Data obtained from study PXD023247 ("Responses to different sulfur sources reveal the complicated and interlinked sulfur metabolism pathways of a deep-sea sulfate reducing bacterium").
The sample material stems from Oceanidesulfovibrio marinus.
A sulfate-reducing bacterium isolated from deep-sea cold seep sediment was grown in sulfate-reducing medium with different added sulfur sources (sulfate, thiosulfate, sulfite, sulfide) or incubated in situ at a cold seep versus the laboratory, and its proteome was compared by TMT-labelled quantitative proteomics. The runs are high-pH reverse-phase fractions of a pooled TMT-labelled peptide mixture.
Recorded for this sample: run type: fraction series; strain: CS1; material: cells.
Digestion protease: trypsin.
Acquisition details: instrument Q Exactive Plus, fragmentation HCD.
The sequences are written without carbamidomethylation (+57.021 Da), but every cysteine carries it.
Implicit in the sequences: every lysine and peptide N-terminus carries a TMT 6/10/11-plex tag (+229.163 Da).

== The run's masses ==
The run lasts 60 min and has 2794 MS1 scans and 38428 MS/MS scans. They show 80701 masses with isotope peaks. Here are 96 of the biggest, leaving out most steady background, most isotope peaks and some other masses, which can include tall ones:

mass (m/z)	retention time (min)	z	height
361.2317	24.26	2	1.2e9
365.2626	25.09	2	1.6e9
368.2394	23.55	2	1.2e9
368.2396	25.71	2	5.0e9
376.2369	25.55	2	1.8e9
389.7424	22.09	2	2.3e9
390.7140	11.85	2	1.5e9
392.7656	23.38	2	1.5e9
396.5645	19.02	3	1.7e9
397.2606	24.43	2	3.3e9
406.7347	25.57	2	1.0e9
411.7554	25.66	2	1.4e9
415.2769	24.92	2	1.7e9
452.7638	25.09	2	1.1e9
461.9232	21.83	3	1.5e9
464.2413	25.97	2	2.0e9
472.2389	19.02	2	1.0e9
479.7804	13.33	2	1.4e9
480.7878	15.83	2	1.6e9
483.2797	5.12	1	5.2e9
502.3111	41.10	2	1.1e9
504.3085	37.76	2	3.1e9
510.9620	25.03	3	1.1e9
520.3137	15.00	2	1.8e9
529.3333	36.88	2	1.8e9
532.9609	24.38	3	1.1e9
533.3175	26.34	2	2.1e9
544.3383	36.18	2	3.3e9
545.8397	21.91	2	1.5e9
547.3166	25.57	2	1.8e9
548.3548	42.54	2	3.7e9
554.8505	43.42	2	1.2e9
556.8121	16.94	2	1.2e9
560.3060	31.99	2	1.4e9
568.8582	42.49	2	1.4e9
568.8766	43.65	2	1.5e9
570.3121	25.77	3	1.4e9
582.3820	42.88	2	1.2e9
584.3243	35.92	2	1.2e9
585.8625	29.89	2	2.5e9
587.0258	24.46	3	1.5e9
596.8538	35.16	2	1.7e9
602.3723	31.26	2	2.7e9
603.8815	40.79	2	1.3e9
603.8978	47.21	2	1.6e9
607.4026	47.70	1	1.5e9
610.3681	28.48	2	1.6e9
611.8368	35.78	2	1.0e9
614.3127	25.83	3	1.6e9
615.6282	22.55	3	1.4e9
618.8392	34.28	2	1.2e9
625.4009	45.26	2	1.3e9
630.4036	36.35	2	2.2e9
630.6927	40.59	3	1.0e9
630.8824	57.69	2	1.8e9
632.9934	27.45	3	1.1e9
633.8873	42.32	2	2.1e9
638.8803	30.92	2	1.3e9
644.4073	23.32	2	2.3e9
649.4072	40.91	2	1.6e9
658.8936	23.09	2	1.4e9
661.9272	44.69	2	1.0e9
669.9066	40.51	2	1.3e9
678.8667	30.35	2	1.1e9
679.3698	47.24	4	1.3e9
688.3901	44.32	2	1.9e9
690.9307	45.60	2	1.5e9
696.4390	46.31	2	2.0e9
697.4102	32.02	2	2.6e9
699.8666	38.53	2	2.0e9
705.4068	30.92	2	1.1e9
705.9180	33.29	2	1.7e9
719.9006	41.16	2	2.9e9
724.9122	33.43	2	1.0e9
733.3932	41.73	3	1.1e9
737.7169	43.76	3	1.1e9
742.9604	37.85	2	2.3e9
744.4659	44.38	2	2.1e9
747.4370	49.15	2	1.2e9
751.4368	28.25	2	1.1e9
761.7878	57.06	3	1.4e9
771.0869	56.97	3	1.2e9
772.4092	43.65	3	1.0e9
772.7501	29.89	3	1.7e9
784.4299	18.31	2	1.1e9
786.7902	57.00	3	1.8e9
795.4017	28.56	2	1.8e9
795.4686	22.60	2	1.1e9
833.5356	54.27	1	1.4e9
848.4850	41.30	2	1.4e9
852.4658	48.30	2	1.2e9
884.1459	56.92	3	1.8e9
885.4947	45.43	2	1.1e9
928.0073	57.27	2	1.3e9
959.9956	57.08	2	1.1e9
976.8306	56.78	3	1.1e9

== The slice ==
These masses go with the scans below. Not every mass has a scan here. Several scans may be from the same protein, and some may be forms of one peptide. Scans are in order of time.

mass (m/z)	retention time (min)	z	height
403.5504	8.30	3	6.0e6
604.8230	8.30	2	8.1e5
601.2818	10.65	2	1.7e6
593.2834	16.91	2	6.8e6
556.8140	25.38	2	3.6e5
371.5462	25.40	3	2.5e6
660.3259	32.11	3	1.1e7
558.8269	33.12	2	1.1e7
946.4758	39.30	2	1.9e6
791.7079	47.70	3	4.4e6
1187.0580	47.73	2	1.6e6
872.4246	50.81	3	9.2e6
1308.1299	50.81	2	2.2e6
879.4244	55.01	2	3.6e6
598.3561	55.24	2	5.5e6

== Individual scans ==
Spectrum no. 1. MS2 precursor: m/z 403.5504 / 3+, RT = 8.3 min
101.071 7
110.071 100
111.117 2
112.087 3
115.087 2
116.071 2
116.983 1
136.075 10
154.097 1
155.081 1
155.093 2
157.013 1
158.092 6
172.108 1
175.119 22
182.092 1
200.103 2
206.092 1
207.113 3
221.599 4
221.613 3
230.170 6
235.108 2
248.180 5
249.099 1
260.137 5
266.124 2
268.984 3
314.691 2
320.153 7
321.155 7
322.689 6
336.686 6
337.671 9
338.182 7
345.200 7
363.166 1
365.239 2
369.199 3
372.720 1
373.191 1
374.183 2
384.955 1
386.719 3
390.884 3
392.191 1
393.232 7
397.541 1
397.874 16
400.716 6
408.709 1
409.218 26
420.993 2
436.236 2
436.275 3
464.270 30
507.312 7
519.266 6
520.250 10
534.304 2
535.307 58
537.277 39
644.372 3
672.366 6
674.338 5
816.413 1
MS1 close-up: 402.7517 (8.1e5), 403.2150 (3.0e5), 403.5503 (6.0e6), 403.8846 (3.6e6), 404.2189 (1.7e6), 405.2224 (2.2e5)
Assignment: YAAHQAYR
Confidence: near certain, 99%
Marked peaks: [(175.119, "y(1)"), (338.182, "y(2)"), (409.218, "y(3)"), (537.277, "y(4)"), (674.338, "y(5)"), (337.671, "y(5)++"), (373.191, "y(6)++"), (816.413, "y(7)"), (408.709, "y(7)++"), (393.232, "b(1)"), (464.270, "b(2)"), (535.307, "b(3)"), (672.366, "b(4)"), (336.686, "b(4)++"), (400.716, "b(5)++"), (436.236, "b(6)++"), (158.092, "y(1)-NH3"), (321.155, "y(2)-NH3"), (392.191, "y(3)-NH3"), (519.266, "y(4)-H2O"), (520.250, "y(4)-NH3"), (365.239, "a(1)"), (436.275, "a(2)"), (507.312, "a(3)"), (644.372, "a(4)"), (397.874, "p-NH3+++"), (172.108, "QA-CO internal"), (200.103, "QA internal"), (207.113, "AY-CO internal"), (235.108, "AY internal"), (266.124, "HQ internal"), (363.166, "QAY internal"), (101.071, "Q immonium"), (110.071, "H immonium"), (112.087, "R-NH3 immonium"), (136.075, "Y immonium"), (230.170, "intact tag")]

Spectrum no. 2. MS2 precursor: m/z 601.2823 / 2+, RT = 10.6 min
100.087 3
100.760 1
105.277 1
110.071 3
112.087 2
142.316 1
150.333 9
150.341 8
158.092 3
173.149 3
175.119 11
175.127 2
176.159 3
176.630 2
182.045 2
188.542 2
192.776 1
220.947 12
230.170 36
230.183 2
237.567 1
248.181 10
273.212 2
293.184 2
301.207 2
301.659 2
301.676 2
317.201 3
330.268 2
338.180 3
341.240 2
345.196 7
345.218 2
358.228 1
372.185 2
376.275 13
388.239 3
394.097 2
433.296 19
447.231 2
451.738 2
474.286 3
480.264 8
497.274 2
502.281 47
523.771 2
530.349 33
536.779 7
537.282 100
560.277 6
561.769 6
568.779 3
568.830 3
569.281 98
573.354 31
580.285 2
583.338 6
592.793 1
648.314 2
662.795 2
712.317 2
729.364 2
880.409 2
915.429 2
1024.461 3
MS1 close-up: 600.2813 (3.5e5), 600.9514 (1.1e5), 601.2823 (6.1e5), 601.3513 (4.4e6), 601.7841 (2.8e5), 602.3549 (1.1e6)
Assignment: DYM[Oxidation]GPAM[Oxidation]R
Confidence: very likely, 90%
Marked peaks: [(175.119, "y(1)"), (345.196, "b(1)"), (712.317, "b(4)"), (880.409, "b(6)"), (158.092, "y(1)-NH3"), (648.314, "b(4)-CH4SO"), (317.201, "a(1)"), (480.264, "a(2)"), (569.281, "p-CH4SO++"), (112.087, "R-NH3 immonium"), (230.170, "intact tag")]

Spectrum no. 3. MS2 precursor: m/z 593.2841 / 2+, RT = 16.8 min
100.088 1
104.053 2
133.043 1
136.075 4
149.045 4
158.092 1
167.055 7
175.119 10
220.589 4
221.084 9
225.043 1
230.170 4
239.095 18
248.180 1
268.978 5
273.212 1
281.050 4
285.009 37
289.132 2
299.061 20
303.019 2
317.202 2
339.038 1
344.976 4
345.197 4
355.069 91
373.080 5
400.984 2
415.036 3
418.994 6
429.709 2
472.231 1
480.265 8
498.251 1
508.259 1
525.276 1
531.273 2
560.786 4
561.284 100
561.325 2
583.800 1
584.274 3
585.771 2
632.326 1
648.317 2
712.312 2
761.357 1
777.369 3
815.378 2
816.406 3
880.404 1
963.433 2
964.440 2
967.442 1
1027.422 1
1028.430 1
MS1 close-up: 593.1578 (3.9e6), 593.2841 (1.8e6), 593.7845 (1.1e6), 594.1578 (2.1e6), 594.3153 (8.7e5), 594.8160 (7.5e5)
Compared with scan 2, this peptide measures about 16.00 Da lighter. The peaks in common include scan 2's b(1), b(4), b(6) and y(1).
Assignment: DYM[Oxidation]GPAMR
Confidence: very likely, 90%
Marked peaks: [(175.119, "y(1)"), (531.273, "y(5)"), (345.197, "b(1)"), (508.259, "b(2)"), (712.312, "b(4)"), (880.404, "b(6)"), (158.092, "y(1)-NH3"), (289.132, "y(2)-NH3"), (777.369, "y(7)-CH4SO"), (648.317, "b(4)-CH4SO"), (816.406, "b(6)-CH4SO"), (317.202, "a(1)"), (480.265, "a(2)"), (561.284, "p-CH4SO++"), (584.274, "p-H2O++"), (104.053, "M immonium"), (136.075, "Y immonium"), (230.170, "intact tag")]

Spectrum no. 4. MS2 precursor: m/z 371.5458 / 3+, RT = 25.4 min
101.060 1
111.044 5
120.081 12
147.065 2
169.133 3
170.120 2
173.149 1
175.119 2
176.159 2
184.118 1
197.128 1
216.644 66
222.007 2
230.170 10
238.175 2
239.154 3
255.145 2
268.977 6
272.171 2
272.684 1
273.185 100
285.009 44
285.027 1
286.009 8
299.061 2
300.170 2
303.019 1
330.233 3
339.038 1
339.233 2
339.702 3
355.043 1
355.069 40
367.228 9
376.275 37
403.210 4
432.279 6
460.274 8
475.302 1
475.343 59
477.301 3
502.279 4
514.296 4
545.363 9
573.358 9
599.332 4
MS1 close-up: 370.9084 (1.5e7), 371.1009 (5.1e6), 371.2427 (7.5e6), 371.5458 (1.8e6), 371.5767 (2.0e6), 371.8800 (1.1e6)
Assignment: HFPVMPR
Confidence: very likely, 90%
Marked peaks: [(175.119, "y(1)"), (272.171, "y(2)"), (403.210, "y(3)"), (502.279, "y(4)"), (599.332, "y(5)"), (300.170, "y(5)++"), (367.228, "b(1)"), (184.118, "b(1)++"), (514.296, "b(2)"), (255.145, "y(2)-NH3"), (339.233, "a(1)"), (120.081, "F immonium"), (230.170, "intact tag")]

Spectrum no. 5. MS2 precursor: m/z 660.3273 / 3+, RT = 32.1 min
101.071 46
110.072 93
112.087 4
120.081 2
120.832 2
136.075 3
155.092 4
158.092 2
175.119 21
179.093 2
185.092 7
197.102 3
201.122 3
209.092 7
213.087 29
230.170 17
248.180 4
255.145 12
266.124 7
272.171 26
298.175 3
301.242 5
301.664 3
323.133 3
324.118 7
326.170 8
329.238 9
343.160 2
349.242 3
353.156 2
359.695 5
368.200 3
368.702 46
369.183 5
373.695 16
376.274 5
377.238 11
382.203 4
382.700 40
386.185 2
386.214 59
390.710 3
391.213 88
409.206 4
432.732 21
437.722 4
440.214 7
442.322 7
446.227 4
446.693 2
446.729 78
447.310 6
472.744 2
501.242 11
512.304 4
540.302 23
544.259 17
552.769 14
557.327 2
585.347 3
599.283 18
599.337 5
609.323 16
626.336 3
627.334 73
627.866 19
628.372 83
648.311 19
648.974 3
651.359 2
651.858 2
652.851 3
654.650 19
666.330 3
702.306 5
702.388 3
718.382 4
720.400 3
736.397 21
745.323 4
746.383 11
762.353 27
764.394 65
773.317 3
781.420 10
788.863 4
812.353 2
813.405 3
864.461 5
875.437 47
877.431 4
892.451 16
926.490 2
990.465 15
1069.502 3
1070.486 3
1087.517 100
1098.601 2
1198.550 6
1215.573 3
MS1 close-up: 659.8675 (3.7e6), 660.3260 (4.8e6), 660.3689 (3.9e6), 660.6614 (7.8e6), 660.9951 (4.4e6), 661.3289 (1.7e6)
Assignment: FYSHQPDLNFDNPR
Confidence: near certain, 99%
Marked peaks: [(175.119, "y(1)"), (272.171, "y(2)"), (386.214, "y(3)"), (501.242, "y(4)"), (648.311, "y(5)"), (762.353, "y(6)"), (875.437, "y(7)"), (990.465, "y(8)"), (1087.517, "y(9)"), (544.259, "y(9)++"), (1215.573, "y(10)"), (377.238, "b(1)"), (540.302, "b(2)"), (627.334, "b(3)"), (764.394, "b(4)"), (382.700, "b(4)++"), (892.451, "b(5)"), (446.729, "b(5)++"), (552.769, "b(7)++"), (666.330, "b(9)++"), (158.092, "y(1)-NH3"), (255.145, "y(2)-NH3"), (745.323, "y(6)-NH3"), (1069.502, "y(9)-H2O"), (1070.486, "y(9)-NH3"), (1198.550, "y(10)-NH3"), (599.283, "y(10)-H2O++"), (746.383, "b(4)-H2O"), (373.695, "b(4)-H2O++"), (437.722, "b(5)-H2O++"), (788.863, "b(11)-NH3++"), (349.242, "a(1)"), (512.304, "a(2)"), (599.337, "a(3)"), (736.397, "a(4)"), (864.461, "a(5)"), (654.650, "p-NH3+++"), (185.092, "PD-CO internal"), (213.087, "PD internal"), (266.124, "HQ internal"), (326.170, "PDL internal"), (343.160, "DLN internal"), (353.156, "SHQ internal"), (440.214, "PDLN internal"), (702.306, "PDLNFD internal"), (101.071, "Q immonium"), (110.072, "H immonium"), (112.087, "R-NH3 immonium"), (120.081, "F immonium"), (136.075, "Y immonium"), (230.170, "intact tag")]

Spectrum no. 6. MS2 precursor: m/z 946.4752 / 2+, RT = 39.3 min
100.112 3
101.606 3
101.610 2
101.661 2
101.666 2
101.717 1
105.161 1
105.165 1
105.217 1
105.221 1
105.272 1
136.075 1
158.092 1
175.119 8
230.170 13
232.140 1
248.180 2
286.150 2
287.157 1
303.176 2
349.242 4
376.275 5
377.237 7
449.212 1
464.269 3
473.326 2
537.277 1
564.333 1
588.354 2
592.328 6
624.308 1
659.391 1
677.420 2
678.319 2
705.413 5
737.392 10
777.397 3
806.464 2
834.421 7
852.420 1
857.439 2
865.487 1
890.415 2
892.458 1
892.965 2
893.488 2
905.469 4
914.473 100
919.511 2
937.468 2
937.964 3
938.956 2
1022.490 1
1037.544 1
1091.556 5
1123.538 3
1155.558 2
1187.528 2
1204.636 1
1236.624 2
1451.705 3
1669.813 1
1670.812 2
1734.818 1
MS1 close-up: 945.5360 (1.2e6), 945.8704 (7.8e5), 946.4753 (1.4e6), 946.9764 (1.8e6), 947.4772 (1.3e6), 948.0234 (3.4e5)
Assignment: FSQITSM[Oxidation]DLSAYAGR
Confidence: near certain, 99%
Marked peaks: [(175.119, "y(1)"), (232.140, "y(2)"), (303.176, "y(3)"), (537.277, "y(5)"), (624.308, "y(6)"), (737.392, "y(7)"), (852.420, "y(8)"), (1187.528, "y(11)"), (377.237, "b(1)"), (464.269, "b(2)"), (592.328, "b(3)"), (705.413, "b(4)"), (806.464, "b(5)"), (893.488, "b(6)"), (1155.558, "b(8)"), (158.092, "y(1)-NH3"), (286.150, "y(3)-NH3"), (449.212, "y(4)-NH3"), (1022.490, "y(10)-CH4SO"), (1123.538, "y(11)-CH4SO"), (1236.624, "y(12)-CH4SO"), (1451.705, "y(14)-CH4SO"), (1091.556, "b(8)-CH4SO"), (1204.636, "b(9)-CH4SO"), (349.242, "a(1)"), (564.333, "a(3)"), (677.420, "a(4)"), (914.473, "p-CH4SO++"), (937.468, "p-H2O++"), (937.964, "p-NH3++"), (136.075, "Y immonium"), (230.170, "intact tag")]

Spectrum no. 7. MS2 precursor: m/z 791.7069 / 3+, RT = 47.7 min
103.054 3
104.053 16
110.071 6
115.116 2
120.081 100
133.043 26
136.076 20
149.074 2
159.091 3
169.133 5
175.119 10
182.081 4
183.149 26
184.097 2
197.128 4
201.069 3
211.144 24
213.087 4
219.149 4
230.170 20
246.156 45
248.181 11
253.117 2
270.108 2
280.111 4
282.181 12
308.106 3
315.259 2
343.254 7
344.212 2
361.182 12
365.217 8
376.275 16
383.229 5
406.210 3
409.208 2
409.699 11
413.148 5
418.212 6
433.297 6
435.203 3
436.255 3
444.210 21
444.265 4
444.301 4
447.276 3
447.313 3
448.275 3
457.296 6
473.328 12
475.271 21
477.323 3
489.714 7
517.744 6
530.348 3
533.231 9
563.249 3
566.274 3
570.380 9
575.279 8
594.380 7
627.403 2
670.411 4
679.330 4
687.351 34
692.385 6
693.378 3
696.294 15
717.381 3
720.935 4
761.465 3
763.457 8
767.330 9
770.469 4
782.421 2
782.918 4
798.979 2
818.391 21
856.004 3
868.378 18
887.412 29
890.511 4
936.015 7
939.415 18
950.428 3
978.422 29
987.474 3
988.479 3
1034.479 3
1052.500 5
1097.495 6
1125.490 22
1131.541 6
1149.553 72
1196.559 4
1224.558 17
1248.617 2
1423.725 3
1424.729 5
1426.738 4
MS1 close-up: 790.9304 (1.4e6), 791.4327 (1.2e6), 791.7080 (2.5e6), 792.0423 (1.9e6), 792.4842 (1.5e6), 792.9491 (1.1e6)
Assignment: SGTPDMCFVPLATAYGDDAR
Confidence: near certain, 99%
Marked peaks: [(175.119, "y(1)"), (246.156, "y(2)"), (361.182, "y(3)"), (533.231, "y(5)"), (696.294, "y(6)"), (767.330, "y(7)"), (868.378, "y(8)"), (939.415, "y(9)"), (1052.500, "y(10)"), (1149.553, "y(11)"), (575.279, "y(11)++"), (1248.617, "y(12)"), (475.271, "b(3)"), (687.351, "b(5)"), (818.391, "b(6)"), (978.422, "b(7)"), (1125.490, "b(8)"), (1224.558, "b(9)"), (1034.479, "y(10)-H2O"), (517.744, "y(10)-H2O++"), (1131.541, "y(11)-H2O"), (566.274, "y(11)-H2O++"), (447.276, "a(3)"), (950.428, "a(7)"), (1097.495, "a(8)"), (1196.559, "a(9)"), (169.133, "VP-CO internal"), (183.149, "PL-CO internal"), (197.128, "VP internal"), (211.144, "PL internal"), (213.087, "PD internal"), (280.111, "CF-CO internal"), (282.181, "PLA internal"), (308.106, "CF internal"), (383.229, "PLAT internal"), (104.053, "M immonium"), (120.081, "F immonium"), (133.043, "C(cam) immonium"), (136.076, "Y immonium"), (230.170, "intact tag")]

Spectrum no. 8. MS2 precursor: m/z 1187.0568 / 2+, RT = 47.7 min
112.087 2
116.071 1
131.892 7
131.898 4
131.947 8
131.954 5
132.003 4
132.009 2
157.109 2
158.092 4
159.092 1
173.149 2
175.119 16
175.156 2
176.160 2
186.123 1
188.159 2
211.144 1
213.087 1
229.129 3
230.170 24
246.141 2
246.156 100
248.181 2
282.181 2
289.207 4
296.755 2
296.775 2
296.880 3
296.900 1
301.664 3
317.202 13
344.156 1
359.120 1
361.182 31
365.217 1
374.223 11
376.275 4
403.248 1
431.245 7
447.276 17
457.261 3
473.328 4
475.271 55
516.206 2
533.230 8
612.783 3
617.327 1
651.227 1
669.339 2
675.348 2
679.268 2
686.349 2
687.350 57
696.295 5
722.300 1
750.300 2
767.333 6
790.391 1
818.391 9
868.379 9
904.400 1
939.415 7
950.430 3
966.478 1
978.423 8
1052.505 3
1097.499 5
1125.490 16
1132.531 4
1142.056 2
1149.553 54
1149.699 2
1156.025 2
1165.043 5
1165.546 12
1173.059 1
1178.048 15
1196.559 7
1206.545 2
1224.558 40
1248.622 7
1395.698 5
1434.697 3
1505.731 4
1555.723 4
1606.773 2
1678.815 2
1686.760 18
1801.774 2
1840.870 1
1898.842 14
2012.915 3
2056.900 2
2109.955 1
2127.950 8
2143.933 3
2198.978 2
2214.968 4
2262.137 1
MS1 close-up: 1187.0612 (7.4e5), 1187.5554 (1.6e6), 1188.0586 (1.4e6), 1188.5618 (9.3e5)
Same neutral mass as scan 7, in a different charge state and at about the same time. Recurring here: scan 7's y(5), y(6), y(7), y(8), y(9), y(10), y(11) and y(12).
Assignment: SGTPDMCFVPLATAYGDDAR
Confidence: near certain, 99%
Marked peaks: [(175.119, "y(1)"), (246.156, "y(2)"), (361.182, "y(3)"), (533.230, "y(5)"), (696.295, "y(6)"), (767.333, "y(7)"), (868.379, "y(8)"), (939.415, "y(9)"), (1052.505, "y(10)"), (1149.553, "y(11)"), (1248.622, "y(12)"), (1395.698, "y(13)"), (1555.723, "y(14)"), (1686.760, "y(15)"), (1801.774, "y(16)"), (1898.842, "y(17)"), (2056.900, "y(19)"), (317.202, "b(1)"), (374.223, "b(2)"), (475.271, "b(3)"), (687.350, "b(5)"), (818.391, "b(6)"), (978.423, "b(7)"), (1125.490, "b(8)"), (1224.558, "b(9)"), (1434.697, "b(11)"), (1505.731, "b(12)"), (1606.773, "b(13)"), (1840.870, "b(15)"), (2012.915, "b(17)"), (2127.950, "b(18)"), (2198.978, "b(19)"), (157.109, "y(1)-H2O"), (158.092, "y(1)-NH3"), (229.129, "y(2)-NH3"), (344.156, "y(3)-NH3"), (516.206, "y(5)-NH3"), (679.268, "y(6)-NH3"), (750.300, "y(7)-NH3"), (1132.531, "y(11)-NH3"), (457.261, "b(3)-H2O"), (669.339, "b(5)-H2O"), (1206.545, "b(9)-H2O"), (2109.955, "b(18)-H2O"), (289.207, "a(1)"), (447.276, "a(3)"), (790.391, "a(6)"), (950.430, "a(7)"), (1097.499, "a(8)"), (1196.559, "a(9)"), (1178.048, "p-H2O++"), (211.144, "PL internal"), (213.087, "PD internal"), (282.181, "PLA internal"), (359.120, "GDDA internal"), (617.327, "PLATAY internal"), (651.227, "PDMCF internal"), (112.087, "R-NH3 immonium"), (230.170, "intact tag")]

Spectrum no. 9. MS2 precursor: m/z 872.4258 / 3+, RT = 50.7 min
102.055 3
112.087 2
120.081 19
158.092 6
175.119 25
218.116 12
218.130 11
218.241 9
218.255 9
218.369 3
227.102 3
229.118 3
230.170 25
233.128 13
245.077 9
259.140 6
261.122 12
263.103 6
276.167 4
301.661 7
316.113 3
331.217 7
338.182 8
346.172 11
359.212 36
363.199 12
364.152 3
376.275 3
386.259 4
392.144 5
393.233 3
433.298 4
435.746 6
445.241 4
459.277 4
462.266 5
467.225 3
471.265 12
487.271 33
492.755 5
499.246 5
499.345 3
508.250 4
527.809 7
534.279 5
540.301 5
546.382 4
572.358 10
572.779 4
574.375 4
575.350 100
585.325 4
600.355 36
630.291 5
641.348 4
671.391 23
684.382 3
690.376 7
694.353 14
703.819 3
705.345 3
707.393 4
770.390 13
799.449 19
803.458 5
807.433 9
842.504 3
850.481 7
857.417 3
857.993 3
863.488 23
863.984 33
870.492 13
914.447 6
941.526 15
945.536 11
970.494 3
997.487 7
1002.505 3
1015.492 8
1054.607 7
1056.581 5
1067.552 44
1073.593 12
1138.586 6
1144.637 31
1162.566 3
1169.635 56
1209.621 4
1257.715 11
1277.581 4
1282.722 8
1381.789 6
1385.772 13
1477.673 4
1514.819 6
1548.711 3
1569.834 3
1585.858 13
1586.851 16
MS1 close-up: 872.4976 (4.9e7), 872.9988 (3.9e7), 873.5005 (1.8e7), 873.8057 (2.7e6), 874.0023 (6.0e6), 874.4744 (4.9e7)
Assignment: YFTESGTFDEAAPYLGAVEYR
Confidence: near certain, 99%
Marked peaks: [(175.119, "y(1)"), (338.182, "y(2)"), (467.225, "y(3)"), (694.353, "y(6)"), (807.433, "y(7)"), (970.494, "y(8)"), (1067.552, "y(9)"), (534.279, "y(9)++"), (1138.586, "y(10)"), (1209.621, "y(11)"), (393.233, "b(1)"), (540.301, "b(2)"), (641.348, "b(3)"), (770.390, "b(4)"), (857.417, "b(5)"), (914.447, "b(6)"), (1015.492, "b(7)"), (1162.566, "b(8)"), (1277.581, "b(9)"), (1477.673, "b(11)"), (1548.711, "b(12)"), (158.092, "y(1)-NH3"), (997.487, "b(7)-H2O"), (102.055, "E immonium"), (112.087, "R-NH3 immonium"), (120.081, "F immonium"), (230.170, "intact tag")]
Probable co-eluting peptide: EQIAQAALDLVSTR, charge 2, m/z 872.50; its peaks: y(2) 276.167, y(3) 363.199, y(4) 462.266, b(2) 487.271, y(5) 575.350, b(3) 600.355, b(4) 671.391, y(6) 690.376, b(5) 799.449, y(7) 803.458, b(6) 870.492, b(7) 941.526, y(9) 945.536, b(8) 1054.607, y(10) 1073.593, y(11) 1144.637, b(9) 1169.635, y(12) 1257.715, b(10) 1282.722, b(11) 1381.789, y(13) 1385.772

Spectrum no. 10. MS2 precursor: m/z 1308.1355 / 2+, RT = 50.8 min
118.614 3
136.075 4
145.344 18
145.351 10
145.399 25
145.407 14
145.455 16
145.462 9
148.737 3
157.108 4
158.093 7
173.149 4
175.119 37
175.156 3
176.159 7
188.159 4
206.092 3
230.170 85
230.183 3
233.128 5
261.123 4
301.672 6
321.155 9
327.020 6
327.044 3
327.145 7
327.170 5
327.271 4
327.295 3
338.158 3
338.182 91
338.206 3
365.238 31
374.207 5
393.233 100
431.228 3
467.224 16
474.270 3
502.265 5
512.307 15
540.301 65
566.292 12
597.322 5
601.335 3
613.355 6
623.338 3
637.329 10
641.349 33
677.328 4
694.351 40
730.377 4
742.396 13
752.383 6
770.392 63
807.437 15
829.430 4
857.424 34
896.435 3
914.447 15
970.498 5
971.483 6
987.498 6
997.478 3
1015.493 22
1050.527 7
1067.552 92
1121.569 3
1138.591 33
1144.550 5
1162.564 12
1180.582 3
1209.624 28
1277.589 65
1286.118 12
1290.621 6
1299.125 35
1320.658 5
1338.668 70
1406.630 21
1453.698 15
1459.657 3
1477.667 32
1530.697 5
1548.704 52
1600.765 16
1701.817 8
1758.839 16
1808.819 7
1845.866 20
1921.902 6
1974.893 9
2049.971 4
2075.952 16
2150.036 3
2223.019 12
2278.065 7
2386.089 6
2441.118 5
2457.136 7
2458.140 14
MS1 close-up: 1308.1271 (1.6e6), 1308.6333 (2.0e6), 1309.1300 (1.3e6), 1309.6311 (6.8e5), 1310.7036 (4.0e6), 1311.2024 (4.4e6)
Same neutral mass as scan 9, at another charge and at about the same time. Recurring here: scan 9's y(2), y(3), y(6), y(7), y(8), y(9), y(10) and y(11).
Assignment: YFTESGTFDEAAPYLGAVEYR
Confidence: near certain, 99%
Marked peaks: [(175.119, "y(1)"), (338.182, "y(2)"), (467.224, "y(3)"), (566.292, "y(4)"), (637.329, "y(5)"), (694.351, "y(6)"), (807.437, "y(7)"), (970.498, "y(8)"), (1067.552, "y(9)"), (1138.591, "y(10)"), (1209.624, "y(11)"), (1338.668, "y(12)"), (1453.698, "y(13)"), (1600.765, "y(14)"), (1701.817, "y(15)"), (1758.839, "y(16)"), (1845.866, "y(17)"), (1974.893, "y(18)"), (2075.952, "y(19)"), (2223.019, "y(20)"), (393.233, "b(1)"), (540.301, "b(2)"), (641.349, "b(3)"), (770.392, "b(4)"), (857.424, "b(5)"), (914.447, "b(6)"), (1015.493, "b(7)"), (1162.564, "b(8)"), (1277.589, "b(9)"), (1406.630, "b(10)"), (1477.667, "b(11)"), (1548.704, "b(12)"), (1808.819, "b(14)"), (1921.902, "b(15)"), (2049.971, "b(17)"), (2278.065, "b(19)"), (2441.118, "b(20)"), (157.108, "y(1)-H2O"), (158.093, "y(1)-NH3"), (321.155, "y(2)-NH3"), (677.328, "y(6)-NH3"), (1050.527, "y(9)-NH3"), (1121.569, "y(10)-NH3"), (1320.658, "y(12)-H2O"), (623.338, "b(3)-H2O"), (752.383, "b(4)-H2O"), (896.435, "b(6)-H2O"), (997.478, "b(7)-H2O"), (1144.550, "b(8)-H2O"), (1459.657, "b(11)-H2O"), (1530.697, "b(12)-H2O"), (365.238, "a(1)"), (512.307, "a(2)"), (613.355, "a(3)"), (742.396, "a(4)"), (829.430, "a(5)"), (987.498, "a(7)"), (1299.125, "p-H2O++"), (233.128, "PY-CO internal"), (261.123, "PY internal"), (374.207, "PYL internal"), (431.228, "PYLG internal"), (502.265, "PYLGA internal"), (601.335, "PYLGAV internal"), (136.075, "Y immonium"), (230.170, "intact tag")]

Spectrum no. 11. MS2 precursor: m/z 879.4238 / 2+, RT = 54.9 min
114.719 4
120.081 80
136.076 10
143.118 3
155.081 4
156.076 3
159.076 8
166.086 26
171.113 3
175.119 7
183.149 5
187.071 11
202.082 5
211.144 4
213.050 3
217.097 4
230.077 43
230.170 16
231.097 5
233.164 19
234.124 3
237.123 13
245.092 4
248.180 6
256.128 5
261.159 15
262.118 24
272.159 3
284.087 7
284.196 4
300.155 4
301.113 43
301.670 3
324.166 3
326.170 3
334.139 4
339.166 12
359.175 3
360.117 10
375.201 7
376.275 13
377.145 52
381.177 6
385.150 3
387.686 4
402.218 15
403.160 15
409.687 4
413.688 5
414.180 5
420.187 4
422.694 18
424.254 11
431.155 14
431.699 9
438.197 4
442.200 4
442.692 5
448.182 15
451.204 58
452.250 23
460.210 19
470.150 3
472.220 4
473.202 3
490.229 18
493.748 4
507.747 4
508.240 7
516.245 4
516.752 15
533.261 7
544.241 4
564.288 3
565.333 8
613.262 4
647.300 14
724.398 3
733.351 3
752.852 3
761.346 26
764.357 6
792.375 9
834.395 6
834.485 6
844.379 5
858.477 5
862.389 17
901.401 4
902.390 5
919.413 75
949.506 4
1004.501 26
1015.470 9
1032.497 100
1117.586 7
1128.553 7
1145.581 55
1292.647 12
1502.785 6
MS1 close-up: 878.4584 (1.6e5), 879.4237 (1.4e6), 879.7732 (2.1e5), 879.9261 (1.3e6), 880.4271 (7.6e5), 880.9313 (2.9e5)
Assignment: GDMNNTGLLFNDAF
Confidence: near certain, 99%
Marked peaks: [(166.086, "y(1)"), (237.123, "y(2)"), (613.262, "y(5)"), (402.218, "b(2)"), (533.261, "b(3)"), (647.300, "b(4)"), (761.346, "b(5)"), (862.389, "b(6)"), (919.413, "b(7)"), (1032.497, "b(8)"), (1145.581, "b(9)"), (1292.647, "b(10)"), (334.139, "y(3)-H2O"), (448.182, "y(4)-H2O"), (844.379, "b(6)-H2O"), (901.401, "b(7)-H2O"), (902.390, "b(7)-NH3"), (1015.470, "b(8)-NH3"), (1128.553, "b(9)-NH3"), (733.351, "a(5)"), (834.395, "a(6)"), (1004.501, "a(8)"), (1117.586, "a(9)"), (272.159, "TGL internal"), (284.196, "GLL internal"), (301.113, "NDA internal"), (375.201, "LFN internal"), (377.145, "FND internal"), (490.229, "LFND internal"), (120.081, "F immonium"), (230.170, "intact tag")]

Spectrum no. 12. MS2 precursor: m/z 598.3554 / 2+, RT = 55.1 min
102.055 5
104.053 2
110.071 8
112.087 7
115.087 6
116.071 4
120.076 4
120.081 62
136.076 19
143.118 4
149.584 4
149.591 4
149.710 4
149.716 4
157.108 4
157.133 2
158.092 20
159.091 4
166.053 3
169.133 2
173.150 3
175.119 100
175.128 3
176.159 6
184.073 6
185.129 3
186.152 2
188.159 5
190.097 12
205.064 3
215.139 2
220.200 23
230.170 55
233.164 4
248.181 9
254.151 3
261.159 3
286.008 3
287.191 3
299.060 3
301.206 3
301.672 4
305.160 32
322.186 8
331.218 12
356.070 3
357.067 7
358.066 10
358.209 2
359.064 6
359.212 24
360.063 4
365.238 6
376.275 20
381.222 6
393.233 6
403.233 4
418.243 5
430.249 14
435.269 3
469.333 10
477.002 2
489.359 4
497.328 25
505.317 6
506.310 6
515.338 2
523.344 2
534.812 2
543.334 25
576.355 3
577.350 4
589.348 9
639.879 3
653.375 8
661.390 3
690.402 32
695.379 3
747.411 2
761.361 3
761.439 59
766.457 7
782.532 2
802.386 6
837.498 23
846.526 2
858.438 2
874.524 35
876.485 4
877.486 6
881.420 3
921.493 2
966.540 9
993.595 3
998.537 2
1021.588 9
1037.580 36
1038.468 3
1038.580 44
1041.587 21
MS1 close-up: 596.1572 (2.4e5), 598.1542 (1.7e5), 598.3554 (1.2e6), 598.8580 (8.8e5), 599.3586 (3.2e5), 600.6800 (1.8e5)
Assignment: EALFALFR
Confidence: near certain, 99%
Marked peaks: [(175.119, "y(1)"), (322.186, "y(2)"), (435.269, "y(3)"), (506.310, "y(4)"), (653.375, "y(5)"), (766.457, "y(6)"), (837.498, "y(7)"), (359.212, "b(1)"), (430.249, "b(2)"), (543.334, "b(3)"), (690.402, "b(4)"), (761.439, "b(5)"), (874.524, "b(6)"), (1021.588, "b(7)"), (157.108, "y(1)-H2O"), (158.092, "y(1)-NH3"), (305.160, "y(2)-NH3"), (418.243, "y(3)-NH3"), (331.218, "a(1)"), (515.338, "a(3)"), (846.526, "a(6)"), (993.595, "a(7)"), (589.348, "p-H2O++"), (157.133, "AL-CO internal"), (185.129, "AL internal"), (233.164, "LF-CO internal"), (261.159, "LF internal"), (403.233, "ALFA internal"), (102.055, "E immonium"), (112.087, "R-NH3 immonium"), (120.081, "F immonium"), (230.170, "intact tag")]

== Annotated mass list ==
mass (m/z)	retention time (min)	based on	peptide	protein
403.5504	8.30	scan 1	YAAHQAYR	treS
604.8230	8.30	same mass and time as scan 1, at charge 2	YAAHQAYR	treS
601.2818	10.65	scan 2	DYM[Oxidation]GPAM[Oxidation]R	treS
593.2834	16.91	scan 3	DYM[Oxidation]GPAMR	treS
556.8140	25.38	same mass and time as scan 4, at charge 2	HFPVMPR	treS
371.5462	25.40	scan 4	HFPVMPR	treS
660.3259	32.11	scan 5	FYSHQPDLNFDNPR	treS
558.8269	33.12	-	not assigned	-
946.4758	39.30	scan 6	FSQITSM[Oxidation]DLSAYAGR	treS
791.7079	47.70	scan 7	SGTPDMCFVPLATAYGDDAR	treS
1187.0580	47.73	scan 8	SGTPDMCFVPLATAYGDDAR	treS
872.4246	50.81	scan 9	YFTESGTFDEAAPYLGAVEYR	treS
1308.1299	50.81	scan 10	YFTESGTFDEAAPYLGAVEYR	treS
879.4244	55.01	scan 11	GDMNNTGLLFNDAF	treS
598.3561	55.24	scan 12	EALFALFR	treS

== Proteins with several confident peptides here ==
- Scans 1, 2, 3, 4, 5, 6, 7, 8, 9, 10, 11 and 12: 9 peptides of maltose alpha-D-glucosyltransferase (treS, A0A6P1ZK20). These scans cover residues 174-187, 275-281, 502-516, 572-579, 632-651, 685-692, 730-743, 764-784 and 1005-1012 of its 1110 residues.